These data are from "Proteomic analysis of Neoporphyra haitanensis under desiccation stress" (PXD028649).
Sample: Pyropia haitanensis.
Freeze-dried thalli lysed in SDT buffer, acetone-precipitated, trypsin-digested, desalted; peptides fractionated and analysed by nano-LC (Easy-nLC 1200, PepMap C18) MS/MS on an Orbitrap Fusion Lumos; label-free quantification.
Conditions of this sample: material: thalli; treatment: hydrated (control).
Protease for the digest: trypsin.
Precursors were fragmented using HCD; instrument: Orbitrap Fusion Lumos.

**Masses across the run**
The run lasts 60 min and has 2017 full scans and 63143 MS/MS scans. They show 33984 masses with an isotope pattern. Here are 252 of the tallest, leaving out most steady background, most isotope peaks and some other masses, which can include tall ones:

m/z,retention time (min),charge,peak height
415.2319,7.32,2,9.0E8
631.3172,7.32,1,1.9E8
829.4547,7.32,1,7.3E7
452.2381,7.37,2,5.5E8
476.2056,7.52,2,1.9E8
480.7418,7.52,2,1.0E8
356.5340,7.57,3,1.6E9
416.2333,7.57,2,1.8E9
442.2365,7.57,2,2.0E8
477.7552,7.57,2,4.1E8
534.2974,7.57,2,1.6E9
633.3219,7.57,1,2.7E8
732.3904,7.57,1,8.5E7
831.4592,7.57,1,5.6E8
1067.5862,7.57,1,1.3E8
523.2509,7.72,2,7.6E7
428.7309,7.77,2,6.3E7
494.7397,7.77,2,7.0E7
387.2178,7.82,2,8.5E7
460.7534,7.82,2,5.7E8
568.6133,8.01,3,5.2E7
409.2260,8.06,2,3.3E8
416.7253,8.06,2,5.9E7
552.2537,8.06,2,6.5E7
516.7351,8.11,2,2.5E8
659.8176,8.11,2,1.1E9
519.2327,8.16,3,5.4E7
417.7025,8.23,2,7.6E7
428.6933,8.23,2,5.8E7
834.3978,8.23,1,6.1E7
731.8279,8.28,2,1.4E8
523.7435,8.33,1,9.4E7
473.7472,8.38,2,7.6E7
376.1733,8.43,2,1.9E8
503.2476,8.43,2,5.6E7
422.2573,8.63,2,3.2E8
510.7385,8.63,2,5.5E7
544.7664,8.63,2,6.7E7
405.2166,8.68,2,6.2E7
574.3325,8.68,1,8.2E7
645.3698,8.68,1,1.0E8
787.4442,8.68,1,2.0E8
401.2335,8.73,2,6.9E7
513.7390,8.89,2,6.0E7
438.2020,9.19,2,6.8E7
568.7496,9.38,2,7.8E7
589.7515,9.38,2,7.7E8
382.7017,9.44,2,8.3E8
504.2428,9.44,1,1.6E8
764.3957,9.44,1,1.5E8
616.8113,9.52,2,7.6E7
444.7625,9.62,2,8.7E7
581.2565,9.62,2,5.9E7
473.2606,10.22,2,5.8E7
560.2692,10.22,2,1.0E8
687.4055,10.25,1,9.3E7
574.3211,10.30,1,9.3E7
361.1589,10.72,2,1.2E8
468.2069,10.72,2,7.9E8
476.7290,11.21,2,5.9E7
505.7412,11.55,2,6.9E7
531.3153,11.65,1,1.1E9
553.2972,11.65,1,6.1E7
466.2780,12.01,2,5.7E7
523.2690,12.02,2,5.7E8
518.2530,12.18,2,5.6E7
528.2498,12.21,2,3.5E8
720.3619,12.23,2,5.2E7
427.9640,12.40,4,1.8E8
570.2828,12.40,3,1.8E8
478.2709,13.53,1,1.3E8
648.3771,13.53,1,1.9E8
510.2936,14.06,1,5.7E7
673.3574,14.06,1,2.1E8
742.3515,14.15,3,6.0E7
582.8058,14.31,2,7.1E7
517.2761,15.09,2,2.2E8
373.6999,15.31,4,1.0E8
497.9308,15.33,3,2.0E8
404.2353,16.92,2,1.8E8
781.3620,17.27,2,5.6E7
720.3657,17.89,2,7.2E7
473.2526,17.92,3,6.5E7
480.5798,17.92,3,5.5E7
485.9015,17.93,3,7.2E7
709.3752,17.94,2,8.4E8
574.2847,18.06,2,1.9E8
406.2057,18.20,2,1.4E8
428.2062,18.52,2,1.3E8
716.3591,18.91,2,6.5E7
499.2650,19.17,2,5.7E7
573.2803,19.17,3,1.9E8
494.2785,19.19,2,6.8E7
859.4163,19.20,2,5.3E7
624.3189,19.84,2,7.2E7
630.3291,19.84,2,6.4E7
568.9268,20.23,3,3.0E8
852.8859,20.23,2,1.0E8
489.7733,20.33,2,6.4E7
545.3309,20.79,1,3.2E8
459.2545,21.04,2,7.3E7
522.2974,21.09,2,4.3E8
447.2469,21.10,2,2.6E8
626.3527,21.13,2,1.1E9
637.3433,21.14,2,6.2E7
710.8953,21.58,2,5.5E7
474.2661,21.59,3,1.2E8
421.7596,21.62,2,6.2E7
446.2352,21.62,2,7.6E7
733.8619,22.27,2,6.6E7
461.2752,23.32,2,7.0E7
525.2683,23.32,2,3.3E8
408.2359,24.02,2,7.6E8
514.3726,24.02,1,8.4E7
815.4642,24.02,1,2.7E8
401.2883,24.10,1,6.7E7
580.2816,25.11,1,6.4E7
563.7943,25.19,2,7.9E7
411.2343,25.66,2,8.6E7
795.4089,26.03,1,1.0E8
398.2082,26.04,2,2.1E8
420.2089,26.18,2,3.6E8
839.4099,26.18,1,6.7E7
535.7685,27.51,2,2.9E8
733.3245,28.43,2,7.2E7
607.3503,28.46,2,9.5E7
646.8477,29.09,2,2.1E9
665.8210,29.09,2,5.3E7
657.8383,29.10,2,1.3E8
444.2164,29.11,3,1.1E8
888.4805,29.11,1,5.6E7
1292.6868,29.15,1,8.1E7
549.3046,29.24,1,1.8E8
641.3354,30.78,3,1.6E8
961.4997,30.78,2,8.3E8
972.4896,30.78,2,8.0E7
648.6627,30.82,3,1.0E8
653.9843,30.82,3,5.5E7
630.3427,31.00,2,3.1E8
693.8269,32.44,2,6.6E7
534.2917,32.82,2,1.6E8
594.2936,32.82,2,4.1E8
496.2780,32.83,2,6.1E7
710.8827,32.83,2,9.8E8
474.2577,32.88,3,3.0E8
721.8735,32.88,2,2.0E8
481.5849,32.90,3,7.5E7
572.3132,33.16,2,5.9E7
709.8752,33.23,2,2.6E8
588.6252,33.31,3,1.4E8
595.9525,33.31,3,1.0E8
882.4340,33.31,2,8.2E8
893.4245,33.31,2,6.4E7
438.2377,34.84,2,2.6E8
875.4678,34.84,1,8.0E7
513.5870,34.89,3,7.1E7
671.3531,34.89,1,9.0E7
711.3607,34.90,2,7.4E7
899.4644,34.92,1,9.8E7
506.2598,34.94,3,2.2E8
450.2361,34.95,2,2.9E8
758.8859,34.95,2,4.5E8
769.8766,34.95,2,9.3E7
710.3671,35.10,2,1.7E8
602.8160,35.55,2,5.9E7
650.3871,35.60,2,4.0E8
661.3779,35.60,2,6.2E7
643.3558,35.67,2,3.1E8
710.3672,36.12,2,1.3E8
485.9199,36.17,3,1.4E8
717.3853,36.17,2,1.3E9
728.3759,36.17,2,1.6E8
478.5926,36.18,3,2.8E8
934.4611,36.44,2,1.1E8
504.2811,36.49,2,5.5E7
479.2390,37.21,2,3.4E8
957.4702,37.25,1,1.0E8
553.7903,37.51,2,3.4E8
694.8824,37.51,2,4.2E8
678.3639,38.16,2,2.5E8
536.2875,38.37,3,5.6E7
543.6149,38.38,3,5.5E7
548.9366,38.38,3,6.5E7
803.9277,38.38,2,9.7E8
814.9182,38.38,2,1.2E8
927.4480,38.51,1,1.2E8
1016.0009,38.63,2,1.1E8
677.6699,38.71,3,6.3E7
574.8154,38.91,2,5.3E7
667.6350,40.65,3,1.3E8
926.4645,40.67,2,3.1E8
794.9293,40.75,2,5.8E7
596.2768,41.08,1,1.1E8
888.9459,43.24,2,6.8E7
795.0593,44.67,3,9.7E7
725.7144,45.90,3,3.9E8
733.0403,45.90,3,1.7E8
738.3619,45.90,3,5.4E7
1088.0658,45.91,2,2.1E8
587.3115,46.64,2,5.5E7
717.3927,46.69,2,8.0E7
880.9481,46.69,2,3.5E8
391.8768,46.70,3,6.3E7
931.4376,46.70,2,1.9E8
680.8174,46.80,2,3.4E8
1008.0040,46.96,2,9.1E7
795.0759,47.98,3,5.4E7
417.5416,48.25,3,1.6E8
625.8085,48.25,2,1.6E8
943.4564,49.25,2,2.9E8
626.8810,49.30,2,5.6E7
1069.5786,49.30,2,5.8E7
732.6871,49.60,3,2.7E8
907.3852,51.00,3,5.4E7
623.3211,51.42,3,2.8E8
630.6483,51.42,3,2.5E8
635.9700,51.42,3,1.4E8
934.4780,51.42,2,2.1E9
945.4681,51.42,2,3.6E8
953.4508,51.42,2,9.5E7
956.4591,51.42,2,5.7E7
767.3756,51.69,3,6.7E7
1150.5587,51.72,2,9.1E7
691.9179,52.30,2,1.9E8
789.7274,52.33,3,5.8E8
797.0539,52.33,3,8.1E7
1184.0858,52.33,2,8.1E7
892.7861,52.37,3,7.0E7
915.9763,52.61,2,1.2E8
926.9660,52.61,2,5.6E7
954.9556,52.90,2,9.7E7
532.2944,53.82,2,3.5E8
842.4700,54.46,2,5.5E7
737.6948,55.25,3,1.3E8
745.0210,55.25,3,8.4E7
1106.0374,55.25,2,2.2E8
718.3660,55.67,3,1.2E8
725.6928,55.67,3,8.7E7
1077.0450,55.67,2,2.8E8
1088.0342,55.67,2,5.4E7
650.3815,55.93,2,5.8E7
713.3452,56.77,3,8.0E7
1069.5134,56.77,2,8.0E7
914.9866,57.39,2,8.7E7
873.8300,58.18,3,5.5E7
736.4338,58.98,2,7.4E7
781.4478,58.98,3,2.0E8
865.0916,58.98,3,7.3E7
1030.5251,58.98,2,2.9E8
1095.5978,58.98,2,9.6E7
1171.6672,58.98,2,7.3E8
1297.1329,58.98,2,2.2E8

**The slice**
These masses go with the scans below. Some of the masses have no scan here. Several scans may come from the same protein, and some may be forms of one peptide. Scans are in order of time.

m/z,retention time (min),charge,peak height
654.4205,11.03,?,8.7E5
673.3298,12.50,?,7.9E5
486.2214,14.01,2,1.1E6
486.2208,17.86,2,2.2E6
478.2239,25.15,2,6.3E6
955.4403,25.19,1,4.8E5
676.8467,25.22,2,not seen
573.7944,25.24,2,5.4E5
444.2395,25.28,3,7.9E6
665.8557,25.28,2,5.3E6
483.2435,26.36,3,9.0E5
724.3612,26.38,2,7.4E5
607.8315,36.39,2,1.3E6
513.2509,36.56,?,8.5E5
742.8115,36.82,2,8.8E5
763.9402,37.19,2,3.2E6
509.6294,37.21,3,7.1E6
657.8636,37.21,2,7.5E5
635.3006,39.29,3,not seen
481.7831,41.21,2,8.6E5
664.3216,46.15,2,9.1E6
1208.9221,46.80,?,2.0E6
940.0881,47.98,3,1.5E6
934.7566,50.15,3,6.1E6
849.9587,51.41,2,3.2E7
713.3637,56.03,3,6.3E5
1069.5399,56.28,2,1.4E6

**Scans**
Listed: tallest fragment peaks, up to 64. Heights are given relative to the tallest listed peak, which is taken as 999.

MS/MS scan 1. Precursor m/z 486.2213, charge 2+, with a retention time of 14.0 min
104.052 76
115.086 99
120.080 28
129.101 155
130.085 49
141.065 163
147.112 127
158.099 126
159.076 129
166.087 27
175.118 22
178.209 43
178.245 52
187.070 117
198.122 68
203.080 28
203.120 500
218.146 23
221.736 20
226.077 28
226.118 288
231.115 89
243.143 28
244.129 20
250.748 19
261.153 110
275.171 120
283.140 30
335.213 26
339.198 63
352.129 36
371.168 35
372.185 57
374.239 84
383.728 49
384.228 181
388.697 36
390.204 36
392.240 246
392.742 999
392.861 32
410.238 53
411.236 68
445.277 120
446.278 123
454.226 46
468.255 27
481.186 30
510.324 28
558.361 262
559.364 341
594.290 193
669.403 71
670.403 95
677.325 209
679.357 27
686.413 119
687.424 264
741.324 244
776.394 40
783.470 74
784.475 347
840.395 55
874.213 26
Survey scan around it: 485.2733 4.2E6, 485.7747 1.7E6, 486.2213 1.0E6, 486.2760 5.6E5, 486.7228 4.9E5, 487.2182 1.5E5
Peak assignments:
ion	m/z
y1 +K	147.112
y2 +N	261.153
y3 +E	390.204
y5 +GF	594.290
y6 +M(+15.99)	741.324
y6++	371.168
y7 +V	840.395
b2 +MV	231.115
y1-H2O	129.101
y1-NH3	130.085
y2-NH3	244.129
y3-H2O	372.185
y6-CH4SO	677.325
y7-CH4SO	776.394
a2	203.120
immonium M	104.052
immonium F	120.080
Putative peptide: MVM(+15.99)GFENK
Probability correct: 99%
Probable co-eluting peptide: ADPQLAVGAK, 2+, precursor 485.27. Ions: b2 187.070, y3 275.171, y4 374.239, y5 445.277, y6 558.361, y8 783.470

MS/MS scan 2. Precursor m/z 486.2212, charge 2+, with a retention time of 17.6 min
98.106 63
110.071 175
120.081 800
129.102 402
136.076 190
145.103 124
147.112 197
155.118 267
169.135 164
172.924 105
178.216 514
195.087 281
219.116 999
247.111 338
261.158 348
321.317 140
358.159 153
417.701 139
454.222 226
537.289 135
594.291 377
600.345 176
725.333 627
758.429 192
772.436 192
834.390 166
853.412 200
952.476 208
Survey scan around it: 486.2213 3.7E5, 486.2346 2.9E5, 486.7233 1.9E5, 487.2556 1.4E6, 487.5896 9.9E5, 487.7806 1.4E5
Same precursor as scan 1, but 4 min later. A modification may sit on another residue here, which would move the fragments between the two sites. Shared peaks include that scan's y1, y2 and y5.
Peak assignments:
ion	m/z
y1 +K	147.112
y2 +N	261.158
y5 +GFE	594.291
y6 +M	725.333
b2 +M(+15.99)V	247.111
y1-H2O	129.102
a2	219.116
prec-CH4SO++	454.222
immonium F	120.081
Putative peptide: M(+15.99)VMGFENK
Probability correct: 98%

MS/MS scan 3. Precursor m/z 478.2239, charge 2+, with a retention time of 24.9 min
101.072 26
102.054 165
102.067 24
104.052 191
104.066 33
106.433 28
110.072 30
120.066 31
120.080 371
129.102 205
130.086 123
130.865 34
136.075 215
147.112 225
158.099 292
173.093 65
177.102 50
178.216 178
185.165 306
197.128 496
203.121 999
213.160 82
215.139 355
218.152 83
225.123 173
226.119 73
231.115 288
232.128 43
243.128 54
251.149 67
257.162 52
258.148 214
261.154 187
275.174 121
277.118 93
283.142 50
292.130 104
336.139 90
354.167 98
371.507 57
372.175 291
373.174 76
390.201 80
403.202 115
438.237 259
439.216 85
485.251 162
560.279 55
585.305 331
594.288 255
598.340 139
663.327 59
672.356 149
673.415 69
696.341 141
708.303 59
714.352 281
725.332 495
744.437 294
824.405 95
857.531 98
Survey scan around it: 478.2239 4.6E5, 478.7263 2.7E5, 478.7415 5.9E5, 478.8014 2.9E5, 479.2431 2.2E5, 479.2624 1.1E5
Relative to scan 2, the neutral mass is about 15.99 Da lighter. The peaks in common include that scan's y1, y2, y5 and y6. Moved by the same mass: that scan's b2 to 231.115.
Peak assignments:
ion	m/z
y1 +K	147.112
y2 +N	261.154
y3 +E	390.201
y5 +GF	594.288
y6 +M	725.332
y7 +V	824.405
b2 +MV	231.115
y1-H2O	129.102
y1-NH3	130.086
y3-NH3	373.174
y6-NH3	708.303
y6-H2O++	354.167
a2	203.121
int(MGF)	336.139
immonium E	102.054
immonium M	104.052
immonium F	120.080
Putative peptide: MVMGFENK
Probability correct: 99%

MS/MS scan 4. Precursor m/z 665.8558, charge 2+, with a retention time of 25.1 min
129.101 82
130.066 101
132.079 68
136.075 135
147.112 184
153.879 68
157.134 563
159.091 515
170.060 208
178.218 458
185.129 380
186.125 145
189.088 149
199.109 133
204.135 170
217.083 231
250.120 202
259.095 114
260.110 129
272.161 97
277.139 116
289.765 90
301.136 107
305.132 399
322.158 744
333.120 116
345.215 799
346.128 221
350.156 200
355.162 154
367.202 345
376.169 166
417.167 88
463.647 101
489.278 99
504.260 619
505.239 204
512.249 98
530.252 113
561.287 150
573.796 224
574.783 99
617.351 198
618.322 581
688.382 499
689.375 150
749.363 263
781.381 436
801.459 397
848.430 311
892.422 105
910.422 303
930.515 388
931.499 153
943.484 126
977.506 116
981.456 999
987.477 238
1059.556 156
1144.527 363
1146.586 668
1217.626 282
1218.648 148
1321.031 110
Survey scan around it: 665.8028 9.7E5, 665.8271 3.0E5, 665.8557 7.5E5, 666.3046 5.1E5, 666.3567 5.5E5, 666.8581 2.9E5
Peak assignments:
ion	m/z
y1 +K	147.112
y2 +G	204.135
y3 +Y	367.202
y4 +H	504.260
y5 +I	617.351
y6 +A	688.382
y7 +L	801.459
y8 +E	930.515
y9 +E	1059.556
y10 +S	1146.586
y10++	573.796
y11 +A	1217.626
b2 +LA	185.129
b3 +S	272.161
b5 +EE	530.252
y2-H2O	186.125
a2	157.134
int(SEE)	346.128
int(ASEE)	417.167
immonium Y	136.075
Putative peptide: LASEELAIHYGK
Probability correct: 99%

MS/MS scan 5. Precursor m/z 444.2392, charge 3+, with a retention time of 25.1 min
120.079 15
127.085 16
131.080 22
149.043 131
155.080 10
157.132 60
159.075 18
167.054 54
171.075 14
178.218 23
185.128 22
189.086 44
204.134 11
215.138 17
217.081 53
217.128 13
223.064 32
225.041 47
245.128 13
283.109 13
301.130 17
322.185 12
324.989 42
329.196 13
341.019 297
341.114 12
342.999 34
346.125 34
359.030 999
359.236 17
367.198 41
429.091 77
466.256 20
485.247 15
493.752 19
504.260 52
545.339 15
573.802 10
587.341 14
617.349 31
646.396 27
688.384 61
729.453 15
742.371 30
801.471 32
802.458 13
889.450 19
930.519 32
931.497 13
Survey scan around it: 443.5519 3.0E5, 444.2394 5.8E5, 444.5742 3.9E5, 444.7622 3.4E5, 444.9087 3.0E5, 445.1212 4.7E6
Same neutral mass as scan 4, at another charge and at about the same time. The peaks in common include that scan's y2, y3, y4, y5, y6, y7, y8 and y10++.
Peak assignments:
ion	m/z
y2 +GK	204.134
y3 +Y	367.198
y4 +H	504.260
y5 +I	617.349
y6 +A	688.384
y7 +L	801.471
y8 +E	930.519
y10++ +SE	573.802
b2 +LA	185.128
a2	157.132
Putative peptide: LASEELAIHYGK
Probability correct: 90%

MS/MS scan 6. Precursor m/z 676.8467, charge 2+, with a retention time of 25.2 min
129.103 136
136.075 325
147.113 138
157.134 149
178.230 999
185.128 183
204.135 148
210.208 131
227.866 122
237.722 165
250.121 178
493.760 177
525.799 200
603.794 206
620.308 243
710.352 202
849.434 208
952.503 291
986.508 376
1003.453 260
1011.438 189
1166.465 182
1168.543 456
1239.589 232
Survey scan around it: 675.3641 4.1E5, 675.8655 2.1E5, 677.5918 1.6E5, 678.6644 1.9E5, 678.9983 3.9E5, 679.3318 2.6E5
Compared with scan 4, the neutral mass is about 21.98 Da heavier. Shared peaks include scan 4's b2, y1 and y2. Shifted by that mass: that scan's y8 to 952.503, y10 to 1168.543, y11 to 1239.589.
Peak assignments:
ion	m/z
y1 +K	147.113
y2 +G	204.135
y8	952.503
y10 +SE	1168.543
y11 +A	1239.589
y11++	620.308
b2 +LA	185.128
b8	849.434
b9 +H	986.508
b11++ +YG	603.794
y1-H2O	129.103
a2	157.134
immonium Y	136.075
Putative peptide: LASEELAIHYGK with a sodium ion in place of a proton (+21.982 Da); the site is not settled
Probability correct: 90%

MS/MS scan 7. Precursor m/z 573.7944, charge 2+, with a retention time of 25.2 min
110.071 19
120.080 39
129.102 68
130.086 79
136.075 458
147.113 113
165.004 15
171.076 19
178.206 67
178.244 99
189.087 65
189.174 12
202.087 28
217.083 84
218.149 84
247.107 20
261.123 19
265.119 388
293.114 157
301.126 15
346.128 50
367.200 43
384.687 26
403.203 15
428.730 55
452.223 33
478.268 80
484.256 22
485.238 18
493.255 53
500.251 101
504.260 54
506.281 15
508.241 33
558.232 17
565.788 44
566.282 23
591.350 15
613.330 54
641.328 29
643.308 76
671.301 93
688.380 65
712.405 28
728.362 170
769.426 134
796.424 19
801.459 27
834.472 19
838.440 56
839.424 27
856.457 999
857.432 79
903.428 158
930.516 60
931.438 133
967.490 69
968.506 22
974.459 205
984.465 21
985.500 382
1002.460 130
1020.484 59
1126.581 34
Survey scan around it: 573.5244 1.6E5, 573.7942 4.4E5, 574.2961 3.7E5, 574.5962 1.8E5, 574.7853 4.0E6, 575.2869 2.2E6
Compared with scan 5, the neutral mass is about 184.12 Da lighter. Recurring here: scan 5's y3, y4, y6, y7 and y8.
Peak assignments:
ion	m/z
y1 +K	147.113
y3 +YG	367.200
y4 +H	504.260
y6 +AI	688.380
y7 +L	801.459
y8 +E	930.516
b2 +SE	217.083
b3 +E	346.128
y1-H2O	129.102
y1-NH3	130.086
a2	189.087
immonium H	110.071
immonium Y	136.075
Putative peptide: SEELAIHYGK
Probability correct: 75%

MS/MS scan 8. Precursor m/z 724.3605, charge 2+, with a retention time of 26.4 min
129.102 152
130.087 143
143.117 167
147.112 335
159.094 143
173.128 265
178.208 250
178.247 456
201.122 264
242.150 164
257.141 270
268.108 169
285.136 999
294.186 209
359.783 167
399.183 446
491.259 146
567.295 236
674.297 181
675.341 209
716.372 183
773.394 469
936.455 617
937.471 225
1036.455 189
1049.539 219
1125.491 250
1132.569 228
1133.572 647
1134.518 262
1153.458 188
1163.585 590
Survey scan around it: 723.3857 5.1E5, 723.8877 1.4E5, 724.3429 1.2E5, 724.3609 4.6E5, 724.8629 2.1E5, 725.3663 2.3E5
Peak assignments:
ion	m/z
y1 +K	147.112
y4 +GTW	491.259
y6 +PQ	716.372
y7 +G	773.394
y8 +Y	936.455
y9 +I	1049.539
y10 +N	1163.585
b2 +FH	285.136
y1-H2O	129.102
y1-NH3	130.087
a2	257.141
immonium W	159.094
Putative peptide: FHNIYGPQGTWK
Probability correct: 99%

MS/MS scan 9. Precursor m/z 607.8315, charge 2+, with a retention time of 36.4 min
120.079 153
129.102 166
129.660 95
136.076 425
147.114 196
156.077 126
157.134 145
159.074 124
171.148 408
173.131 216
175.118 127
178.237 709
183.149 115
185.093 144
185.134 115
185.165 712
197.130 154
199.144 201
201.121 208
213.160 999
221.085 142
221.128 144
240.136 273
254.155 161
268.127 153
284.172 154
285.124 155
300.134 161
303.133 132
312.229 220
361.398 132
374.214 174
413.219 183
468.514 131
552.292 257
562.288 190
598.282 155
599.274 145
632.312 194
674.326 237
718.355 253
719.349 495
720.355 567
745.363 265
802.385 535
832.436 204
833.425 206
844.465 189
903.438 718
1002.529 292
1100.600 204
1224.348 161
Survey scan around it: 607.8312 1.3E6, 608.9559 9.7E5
Peak assignments:
ion	m/z
y1 +H	156.077
y3 +GS	300.134
y4 +I	413.219
y7 +GGF	674.326
y8 +A	745.363
y9 +G	802.385
y10 +T	903.438
b2 +VL	213.160
b3 +V	312.229
a2	185.165
immonium F	120.079
Putative peptide: VLVTGAGGFIGSH
Probability correct: 99%

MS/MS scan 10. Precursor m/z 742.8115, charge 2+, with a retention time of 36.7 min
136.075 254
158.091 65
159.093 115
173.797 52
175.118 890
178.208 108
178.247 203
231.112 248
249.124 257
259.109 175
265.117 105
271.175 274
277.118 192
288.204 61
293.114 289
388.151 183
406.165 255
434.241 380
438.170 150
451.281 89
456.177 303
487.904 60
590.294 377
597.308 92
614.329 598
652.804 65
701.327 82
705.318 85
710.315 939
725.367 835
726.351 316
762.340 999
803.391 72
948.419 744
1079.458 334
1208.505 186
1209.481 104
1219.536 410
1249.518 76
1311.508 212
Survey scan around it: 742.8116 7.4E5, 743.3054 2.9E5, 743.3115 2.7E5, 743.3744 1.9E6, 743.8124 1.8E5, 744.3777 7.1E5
Peak assignments:
ion	m/z
y1 +R	175.118
y5	590.294
y6 +D	705.318
y7 +G	762.340
y8 +W	948.419
y9 +M	1079.458
y10 +E	1208.505
b2 +EF	277.118
b3 +E	406.165
y1-NH3	158.091
b2-H2O	259.109
b3-H2O	388.151
a2	249.124
immonium W	159.093
Putative peptide: EFEMWGDGEQTR
Probability correct: 99%

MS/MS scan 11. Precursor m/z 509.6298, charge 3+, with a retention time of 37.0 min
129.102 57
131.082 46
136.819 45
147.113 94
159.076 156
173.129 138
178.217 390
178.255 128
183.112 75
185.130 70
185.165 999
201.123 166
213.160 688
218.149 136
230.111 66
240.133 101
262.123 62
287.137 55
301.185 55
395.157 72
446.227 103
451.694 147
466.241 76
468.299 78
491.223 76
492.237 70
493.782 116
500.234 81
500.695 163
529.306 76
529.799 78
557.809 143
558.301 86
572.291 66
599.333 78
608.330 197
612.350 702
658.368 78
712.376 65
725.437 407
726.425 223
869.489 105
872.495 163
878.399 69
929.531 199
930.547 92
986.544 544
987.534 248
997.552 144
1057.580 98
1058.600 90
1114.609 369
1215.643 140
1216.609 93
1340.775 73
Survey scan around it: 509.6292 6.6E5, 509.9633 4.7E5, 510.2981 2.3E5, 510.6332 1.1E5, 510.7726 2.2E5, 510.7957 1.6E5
Against scan 9, the neutral mass is about 312.22 Da heavier. Shared peaks include that scan's b2. Moved by the same mass: scan 9's y1 to 468.299 (y4 here), y3 to 612.350 (y6 here), y4 to 725.437 (y7 here), y7 to 986.544 (y10 here), y8 to 1057.580 (y11 here).
Peak assignments:
ion	m/z
y1 +K	147.113
y2 +A	218.149
y4 +HL	468.299
y6 +GS	612.350
y7 +I	725.437
y8 +F	872.495
y9 +G	929.531
y10 +G	986.544
y10++	493.782
y11 +A	1057.580
y12 +G	1114.609
y12++	557.809
y13 +T	1215.643
y13++	608.330
b2 +VL	213.160
y1-H2O	129.102
y2-NH3	201.123
y13-H2O++	599.333
a2	185.165
int(TG-CO)	131.082
int(TG)	159.076
int(LA)	185.130
int(TGAG)	287.137
Putative peptide: VLVTGAGGFIGSHLAK
Probability correct: 99%

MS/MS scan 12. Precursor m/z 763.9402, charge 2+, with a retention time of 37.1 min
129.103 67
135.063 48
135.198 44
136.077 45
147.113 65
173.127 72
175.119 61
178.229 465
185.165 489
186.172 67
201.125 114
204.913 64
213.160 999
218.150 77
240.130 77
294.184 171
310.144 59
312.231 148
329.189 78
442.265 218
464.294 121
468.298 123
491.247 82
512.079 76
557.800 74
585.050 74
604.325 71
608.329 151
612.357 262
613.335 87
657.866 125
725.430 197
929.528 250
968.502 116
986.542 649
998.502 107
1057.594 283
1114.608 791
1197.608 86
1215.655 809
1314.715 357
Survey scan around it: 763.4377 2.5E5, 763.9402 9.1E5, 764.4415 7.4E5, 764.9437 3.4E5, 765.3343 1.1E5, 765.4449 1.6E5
Same neutral mass as scan 11, at another charge and at about the same time. The peaks in common include scan 11's y7, y9, y10, y11, y12, y12++, y13 and y13++.
Peak assignments:
ion	m/z
y1 +K	147.113
y2 +A	218.150
y4 +HL	468.298
y6 +GS	612.357
y7 +I	725.430
y9 +GF	929.528
y10 +G	986.542
y11 +A	1057.594
y12 +G	1114.608
y12++	557.800
y13 +T	1215.655
y13++	608.329
y14 +V	1314.715
y14++	657.866
b2 +VL	213.160
b3 +V	312.231
y1-H2O	129.103
y2-NH3	201.125
a2	185.165
Putative peptide: VLVTGAGGFIGSHLAK
Probability correct: 99%

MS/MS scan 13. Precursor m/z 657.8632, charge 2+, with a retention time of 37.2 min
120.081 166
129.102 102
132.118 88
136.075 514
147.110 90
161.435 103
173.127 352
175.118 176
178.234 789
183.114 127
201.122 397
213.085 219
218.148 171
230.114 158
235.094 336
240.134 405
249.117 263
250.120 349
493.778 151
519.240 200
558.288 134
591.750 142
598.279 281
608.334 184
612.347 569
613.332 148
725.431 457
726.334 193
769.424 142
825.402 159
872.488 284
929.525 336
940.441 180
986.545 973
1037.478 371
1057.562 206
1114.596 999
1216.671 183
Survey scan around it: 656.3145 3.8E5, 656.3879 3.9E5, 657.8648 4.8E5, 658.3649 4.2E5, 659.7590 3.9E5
Against scan 12, this peptide measures about 212.15 Da lighter. The two peak together, so the shorter may have broken off the longer in the ion source. The peaks in common include scan 12's y1, y2, y6, y7, y9, y10, y12 and y13++.
Peak assignments:
ion	m/z
y1 +K	147.110
y2 +A	218.148
y6	612.347
y7 +I	725.431
y8 +F	872.488
y9 +G	929.525
y10 +G	986.545
y10++	493.778
y11 +A	1057.562
y12 +G	1114.596
y13++ +T	608.334
b2 +VT	201.122
y1-H2O	129.102
b2-H2O	183.114
b3-H2O	240.134
a2	173.127
int(TGA)	230.114
immonium F	120.081
Putative peptide: VTGAGGFIGSHLAK
Probability correct: 99%

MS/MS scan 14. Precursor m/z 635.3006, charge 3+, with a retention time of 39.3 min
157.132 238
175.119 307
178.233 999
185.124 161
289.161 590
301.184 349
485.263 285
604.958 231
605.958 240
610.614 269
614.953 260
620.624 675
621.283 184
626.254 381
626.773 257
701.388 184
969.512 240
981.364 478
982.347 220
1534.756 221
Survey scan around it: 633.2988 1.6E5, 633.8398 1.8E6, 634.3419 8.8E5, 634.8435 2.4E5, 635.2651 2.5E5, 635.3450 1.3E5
Peak assignments: none
Putative peptide: none found

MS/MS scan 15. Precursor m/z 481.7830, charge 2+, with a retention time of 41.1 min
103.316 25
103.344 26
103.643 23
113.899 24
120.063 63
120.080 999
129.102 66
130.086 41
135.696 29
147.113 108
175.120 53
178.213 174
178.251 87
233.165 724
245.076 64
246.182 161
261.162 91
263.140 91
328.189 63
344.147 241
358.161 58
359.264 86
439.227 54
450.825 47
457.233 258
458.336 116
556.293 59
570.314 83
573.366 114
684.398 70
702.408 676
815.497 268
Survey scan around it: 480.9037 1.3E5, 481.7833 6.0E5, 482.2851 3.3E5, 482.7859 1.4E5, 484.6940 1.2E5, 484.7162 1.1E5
Peak assignments:
ion	m/z
y1 +K	147.113
y2 +V	246.182
y3 +L	359.264
y4 +V	458.336
y5 +D	573.366
y6 +E	702.408
y7 +L	815.497
b2 +FL	261.162
y1-H2O	129.102
y1-NH3	130.086
y6-H2O	684.398
a2	233.165
int(ED)	245.076
int(DVL)	328.189
int(EDV)	344.147
int(LED)	358.161
int(LEDV)	457.233
immonium F	120.080
Putative peptide: FLEDVLVK
Probability correct: 99%

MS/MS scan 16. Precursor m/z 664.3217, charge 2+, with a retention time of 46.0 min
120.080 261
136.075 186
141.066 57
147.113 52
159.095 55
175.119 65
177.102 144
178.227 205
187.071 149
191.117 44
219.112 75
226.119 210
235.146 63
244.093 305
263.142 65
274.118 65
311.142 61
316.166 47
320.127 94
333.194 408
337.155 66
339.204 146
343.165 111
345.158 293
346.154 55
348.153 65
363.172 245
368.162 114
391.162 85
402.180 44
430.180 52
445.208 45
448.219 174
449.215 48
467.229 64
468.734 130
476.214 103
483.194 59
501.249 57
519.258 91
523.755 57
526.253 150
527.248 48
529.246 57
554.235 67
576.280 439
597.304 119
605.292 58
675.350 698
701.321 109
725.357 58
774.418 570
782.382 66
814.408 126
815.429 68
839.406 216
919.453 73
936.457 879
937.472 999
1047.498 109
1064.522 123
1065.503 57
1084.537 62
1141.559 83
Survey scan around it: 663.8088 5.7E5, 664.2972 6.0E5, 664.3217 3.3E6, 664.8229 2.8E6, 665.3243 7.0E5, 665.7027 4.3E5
Peak assignments:
ion	m/z
y1 +K	147.113
y2 +W	333.194
y3 +D	448.219
y4 +A	519.258
y5 +G	576.280
y6 +V	675.350
y7 +V	774.418
y8 +Y	937.472
y9 +F	1084.537
y10 +G	1141.559
b2 +AD	187.071
b3 +G	244.093
b4 +F	391.162
b5 +Y	554.235
y2-NH3	316.166
y4-H2O	501.249
y8-H2O	919.453
int(YV-CO)	235.146
int(YV)	263.142
int(FY)	311.142
int(DGF)	320.127
int(VGAD)	343.165
int(GFY)	368.162
int(GFYV)	467.229
immonium F	120.080
immonium Y	136.075
Putative peptide: ADGFYVVGADWK
Probability correct: 99%

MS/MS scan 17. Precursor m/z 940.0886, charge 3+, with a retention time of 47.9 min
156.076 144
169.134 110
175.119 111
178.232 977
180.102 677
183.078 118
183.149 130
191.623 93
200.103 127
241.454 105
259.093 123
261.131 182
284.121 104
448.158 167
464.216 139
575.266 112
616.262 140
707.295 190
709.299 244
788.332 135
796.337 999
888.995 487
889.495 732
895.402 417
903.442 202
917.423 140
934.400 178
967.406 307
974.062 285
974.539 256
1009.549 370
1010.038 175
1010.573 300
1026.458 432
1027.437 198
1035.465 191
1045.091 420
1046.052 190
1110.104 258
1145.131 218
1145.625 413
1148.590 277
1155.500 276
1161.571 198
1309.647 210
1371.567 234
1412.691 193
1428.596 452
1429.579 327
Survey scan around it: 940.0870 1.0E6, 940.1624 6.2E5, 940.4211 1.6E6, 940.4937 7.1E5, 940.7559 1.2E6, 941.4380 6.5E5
Peak assignments:
ion	m/z
y4	464.216
y6 +MN	709.299
y7 +S	796.337
y8 +V	895.402
y9 +M	1026.458
y10 +E	1155.500
y12 +SE	1371.567
y13 +G	1428.596
b2 +LM(+15.99)	261.131
b8	967.406
y17-H2O++	917.423
prec-NH3+++	934.400
Putative peptide: LM(+15.99)NSDFKDPLNVGSEEMVSMNDMAK
Probability correct: 90%

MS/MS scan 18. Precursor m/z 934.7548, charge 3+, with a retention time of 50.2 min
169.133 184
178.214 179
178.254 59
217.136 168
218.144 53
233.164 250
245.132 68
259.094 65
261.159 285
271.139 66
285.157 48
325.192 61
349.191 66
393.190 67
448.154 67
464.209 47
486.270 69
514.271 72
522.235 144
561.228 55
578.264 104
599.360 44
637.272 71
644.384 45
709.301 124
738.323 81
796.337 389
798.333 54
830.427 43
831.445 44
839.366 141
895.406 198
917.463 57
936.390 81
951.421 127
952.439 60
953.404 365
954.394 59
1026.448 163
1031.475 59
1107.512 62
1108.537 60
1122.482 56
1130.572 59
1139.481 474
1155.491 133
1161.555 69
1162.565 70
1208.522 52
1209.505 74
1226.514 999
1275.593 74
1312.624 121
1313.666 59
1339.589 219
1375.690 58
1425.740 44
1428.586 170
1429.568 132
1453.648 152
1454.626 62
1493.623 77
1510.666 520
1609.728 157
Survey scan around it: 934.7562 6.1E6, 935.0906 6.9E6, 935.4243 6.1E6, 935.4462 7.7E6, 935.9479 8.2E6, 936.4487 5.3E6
Relative to scan 17, the neutral mass is about 16.00 Da lighter. The peaks in common include scan 17's y4, y6, y7, y8, y9, y10 and y13. Shifted by that mass: scan 17's b2 to 245.132, b8 to 951.421.
Peak assignments:
ion	m/z
y3 +MAK	349.191
y4 +D	464.209
y5 +N	578.264
y6 +M	709.301
y7 +S	796.337
y8 +V	895.406
y9 +M	1026.448
y10 +E	1155.491
y13 +GSE	1428.586
b2 +LM	245.132
b5 +NSD	561.228
b8 +FKD	951.421
b10 +PL	1161.555
b11 +N	1275.593
a2	217.136
int(NVG)	271.139
int(MNSD)	448.154
b10 isotope	1162.565
Putative peptide: LMNSDFKDPLNVGSEEMVSMNDMAK
Probability correct: 99%
Probable co-eluting peptide: LFVGNLSWNTTDESMR, 2+, precursor 935.45. Ions: b2 261.159, y3 393.190, y4 522.235, y8 953.404, y9 1139.481, y10 1226.514, y11 1339.589, y12 1453.648, y13 1510.666, y14 1609.728

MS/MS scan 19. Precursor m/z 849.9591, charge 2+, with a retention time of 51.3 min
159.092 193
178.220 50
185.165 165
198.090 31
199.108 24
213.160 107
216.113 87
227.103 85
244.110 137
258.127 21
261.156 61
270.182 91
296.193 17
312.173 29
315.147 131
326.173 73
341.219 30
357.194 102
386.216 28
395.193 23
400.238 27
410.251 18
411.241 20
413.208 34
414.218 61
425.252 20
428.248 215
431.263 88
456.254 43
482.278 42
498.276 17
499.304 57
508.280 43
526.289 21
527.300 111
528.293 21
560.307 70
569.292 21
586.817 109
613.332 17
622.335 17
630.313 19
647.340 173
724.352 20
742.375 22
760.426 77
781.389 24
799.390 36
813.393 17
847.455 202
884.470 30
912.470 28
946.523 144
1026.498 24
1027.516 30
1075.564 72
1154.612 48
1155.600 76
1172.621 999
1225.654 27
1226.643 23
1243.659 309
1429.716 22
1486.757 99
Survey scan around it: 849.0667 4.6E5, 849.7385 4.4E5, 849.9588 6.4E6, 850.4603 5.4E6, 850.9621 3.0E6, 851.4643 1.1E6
Peak assignments: none
Putative peptide: no reliable match

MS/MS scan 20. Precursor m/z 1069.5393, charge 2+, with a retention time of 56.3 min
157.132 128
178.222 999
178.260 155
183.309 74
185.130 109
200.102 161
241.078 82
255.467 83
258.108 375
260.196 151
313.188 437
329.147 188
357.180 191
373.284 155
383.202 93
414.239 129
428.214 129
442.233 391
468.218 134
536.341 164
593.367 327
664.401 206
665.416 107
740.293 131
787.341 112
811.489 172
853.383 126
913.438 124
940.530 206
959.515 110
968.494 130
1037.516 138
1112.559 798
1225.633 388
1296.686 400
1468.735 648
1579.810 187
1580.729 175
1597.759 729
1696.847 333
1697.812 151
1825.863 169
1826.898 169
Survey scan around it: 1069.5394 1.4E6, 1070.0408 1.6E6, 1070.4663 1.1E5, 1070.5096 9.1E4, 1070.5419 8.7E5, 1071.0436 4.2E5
Peak assignments:
ion	m/z
y2 +LK	260.196
y3 +I	373.284
y4 +Y	536.341
y5 +G	593.367
y6 +A	664.401
y8 +EF	940.530
y10 +GD	1112.559
y11 +L	1225.633
y12 +A	1296.686
y14 +GD	1468.735
y15 +E	1597.759
y16 +V	1696.847
y17 +E	1825.863
b2 +LA	185.130
b3 +Q	313.188
b4 +E	442.233
b9	913.438
y9-H2O	1037.516
y15-NH3	1580.729
a2	157.132
int(AQ)	200.102
int(QE)	258.108
int(AQE)	329.147
int(QEV)	357.180
int(AQEV)	428.214
Putative peptide: LAQEVEGDALGDEFAGYILK
Probability correct: 99%

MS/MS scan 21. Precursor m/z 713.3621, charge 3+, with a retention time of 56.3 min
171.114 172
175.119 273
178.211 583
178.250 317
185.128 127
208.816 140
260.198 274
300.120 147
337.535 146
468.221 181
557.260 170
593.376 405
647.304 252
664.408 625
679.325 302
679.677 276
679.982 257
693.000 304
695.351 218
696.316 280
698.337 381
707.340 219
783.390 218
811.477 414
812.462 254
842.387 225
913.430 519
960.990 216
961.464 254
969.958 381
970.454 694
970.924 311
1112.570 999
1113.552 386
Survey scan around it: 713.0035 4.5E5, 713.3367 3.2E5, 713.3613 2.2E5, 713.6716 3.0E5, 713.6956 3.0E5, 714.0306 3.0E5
Same neutral mass as scan 20, at another charge and at about the same time. Recurring here: that scan's b2, b9, y2, y5, y6 and y10.
Peak assignments:
ion	m/z
y2 +LK	260.198
y5 +GYI	593.376
y6 +A	664.408
y7 +F	811.477
y10 +GDE	1112.570
b2 +LA	185.128
b8	842.387
b9 +A	913.430
Putative peptide: LAQEVEGDALGDEFAGYILK
Probability correct: 90%

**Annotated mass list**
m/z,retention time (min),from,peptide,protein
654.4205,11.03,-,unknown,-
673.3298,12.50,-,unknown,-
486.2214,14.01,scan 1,MVM(+15.99)GFENK,Uncharacterized protein (A0ACC3BVT1)
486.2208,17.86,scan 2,M(+15.99)VMGFENK,Uncharacterized protein (A0ACC3BVT1)
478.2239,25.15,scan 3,MVMGFENK,Uncharacterized protein (A0ACC3BVT1)
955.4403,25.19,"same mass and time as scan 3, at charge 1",MVMGFENK,Uncharacterized protein (A0ACC3BVT1)
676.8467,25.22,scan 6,"LASEELAIHYGK and a sodium ion in place of a proton (+21.982 Da), position not fixed by the fragments",Uncharacterized protein (A0ACC3BVT1)
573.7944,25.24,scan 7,SEELAIHYGK (uncertain),"Uncharacterized protein (A0ACC3BVT1), if the peptide is right"
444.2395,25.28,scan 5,LASEELAIHYGK,Uncharacterized protein (A0ACC3BVT1)
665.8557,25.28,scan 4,LASEELAIHYGK,Uncharacterized protein (A0ACC3BVT1)
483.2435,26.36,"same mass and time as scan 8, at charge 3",FHNIYGPQGTWK,Uncharacterized protein (A0ACC3BVT1)
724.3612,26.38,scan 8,FHNIYGPQGTWK,Uncharacterized protein (A0ACC3BVT1)
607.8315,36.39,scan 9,VLVTGAGGFIGSH,Uncharacterized protein (A0ACC3BVT1)
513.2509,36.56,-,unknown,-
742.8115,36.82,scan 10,EFEMWGDGEQTR,Uncharacterized protein (A0ACC3BVT1)
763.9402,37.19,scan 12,VLVTGAGGFIGSHLAK,Uncharacterized protein (A0ACC3BVT1)
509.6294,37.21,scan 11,VLVTGAGGFIGSHLAK,Uncharacterized protein (A0ACC3BVT1)
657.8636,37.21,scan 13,VTGAGGFIGSHLAK,Uncharacterized protein (A0ACC3BVT1)
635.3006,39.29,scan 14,unknown,-
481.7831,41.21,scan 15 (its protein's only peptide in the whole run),FLEDVLVK,Uncharacterized protein (A0ACC3CF41) (rests on one peptide)
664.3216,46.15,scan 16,ADGFYVVGADWK,Uncharacterized protein (A0ACC3BVT1)
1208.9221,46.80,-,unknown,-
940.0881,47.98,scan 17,LM(+15.99)NSDFKDPLNVGSEEMVSMNDMAK,Uncharacterized protein (A0ACC3BVT1)
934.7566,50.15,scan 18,LMNSDFKDPLNVGSEEMVSMNDMAK,Uncharacterized protein (A0ACC3BVT1)
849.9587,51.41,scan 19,unknown,-
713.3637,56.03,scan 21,LAQEVEGDALGDEFAGYILK,Uncharacterized protein (A0ACC3C8E7)
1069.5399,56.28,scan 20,LAQEVEGDALGDEFAGYILK,Uncharacterized protein (A0ACC3C8E7)

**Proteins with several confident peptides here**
- Scans 1, 2, 3, 4, 5, 6, 8, 9, 10, 11, 12, 13, 16, 17 and 18: 9 peptides of Uncharacterized protein (I4F81_004371, A0ACC3BVT1, Pyropia yezoensis). These scans cover residues 8-23, 27-38, 157-168, 179-190, 210-221 and 236-268 of its 351 residues. Scan 7 may belong here too.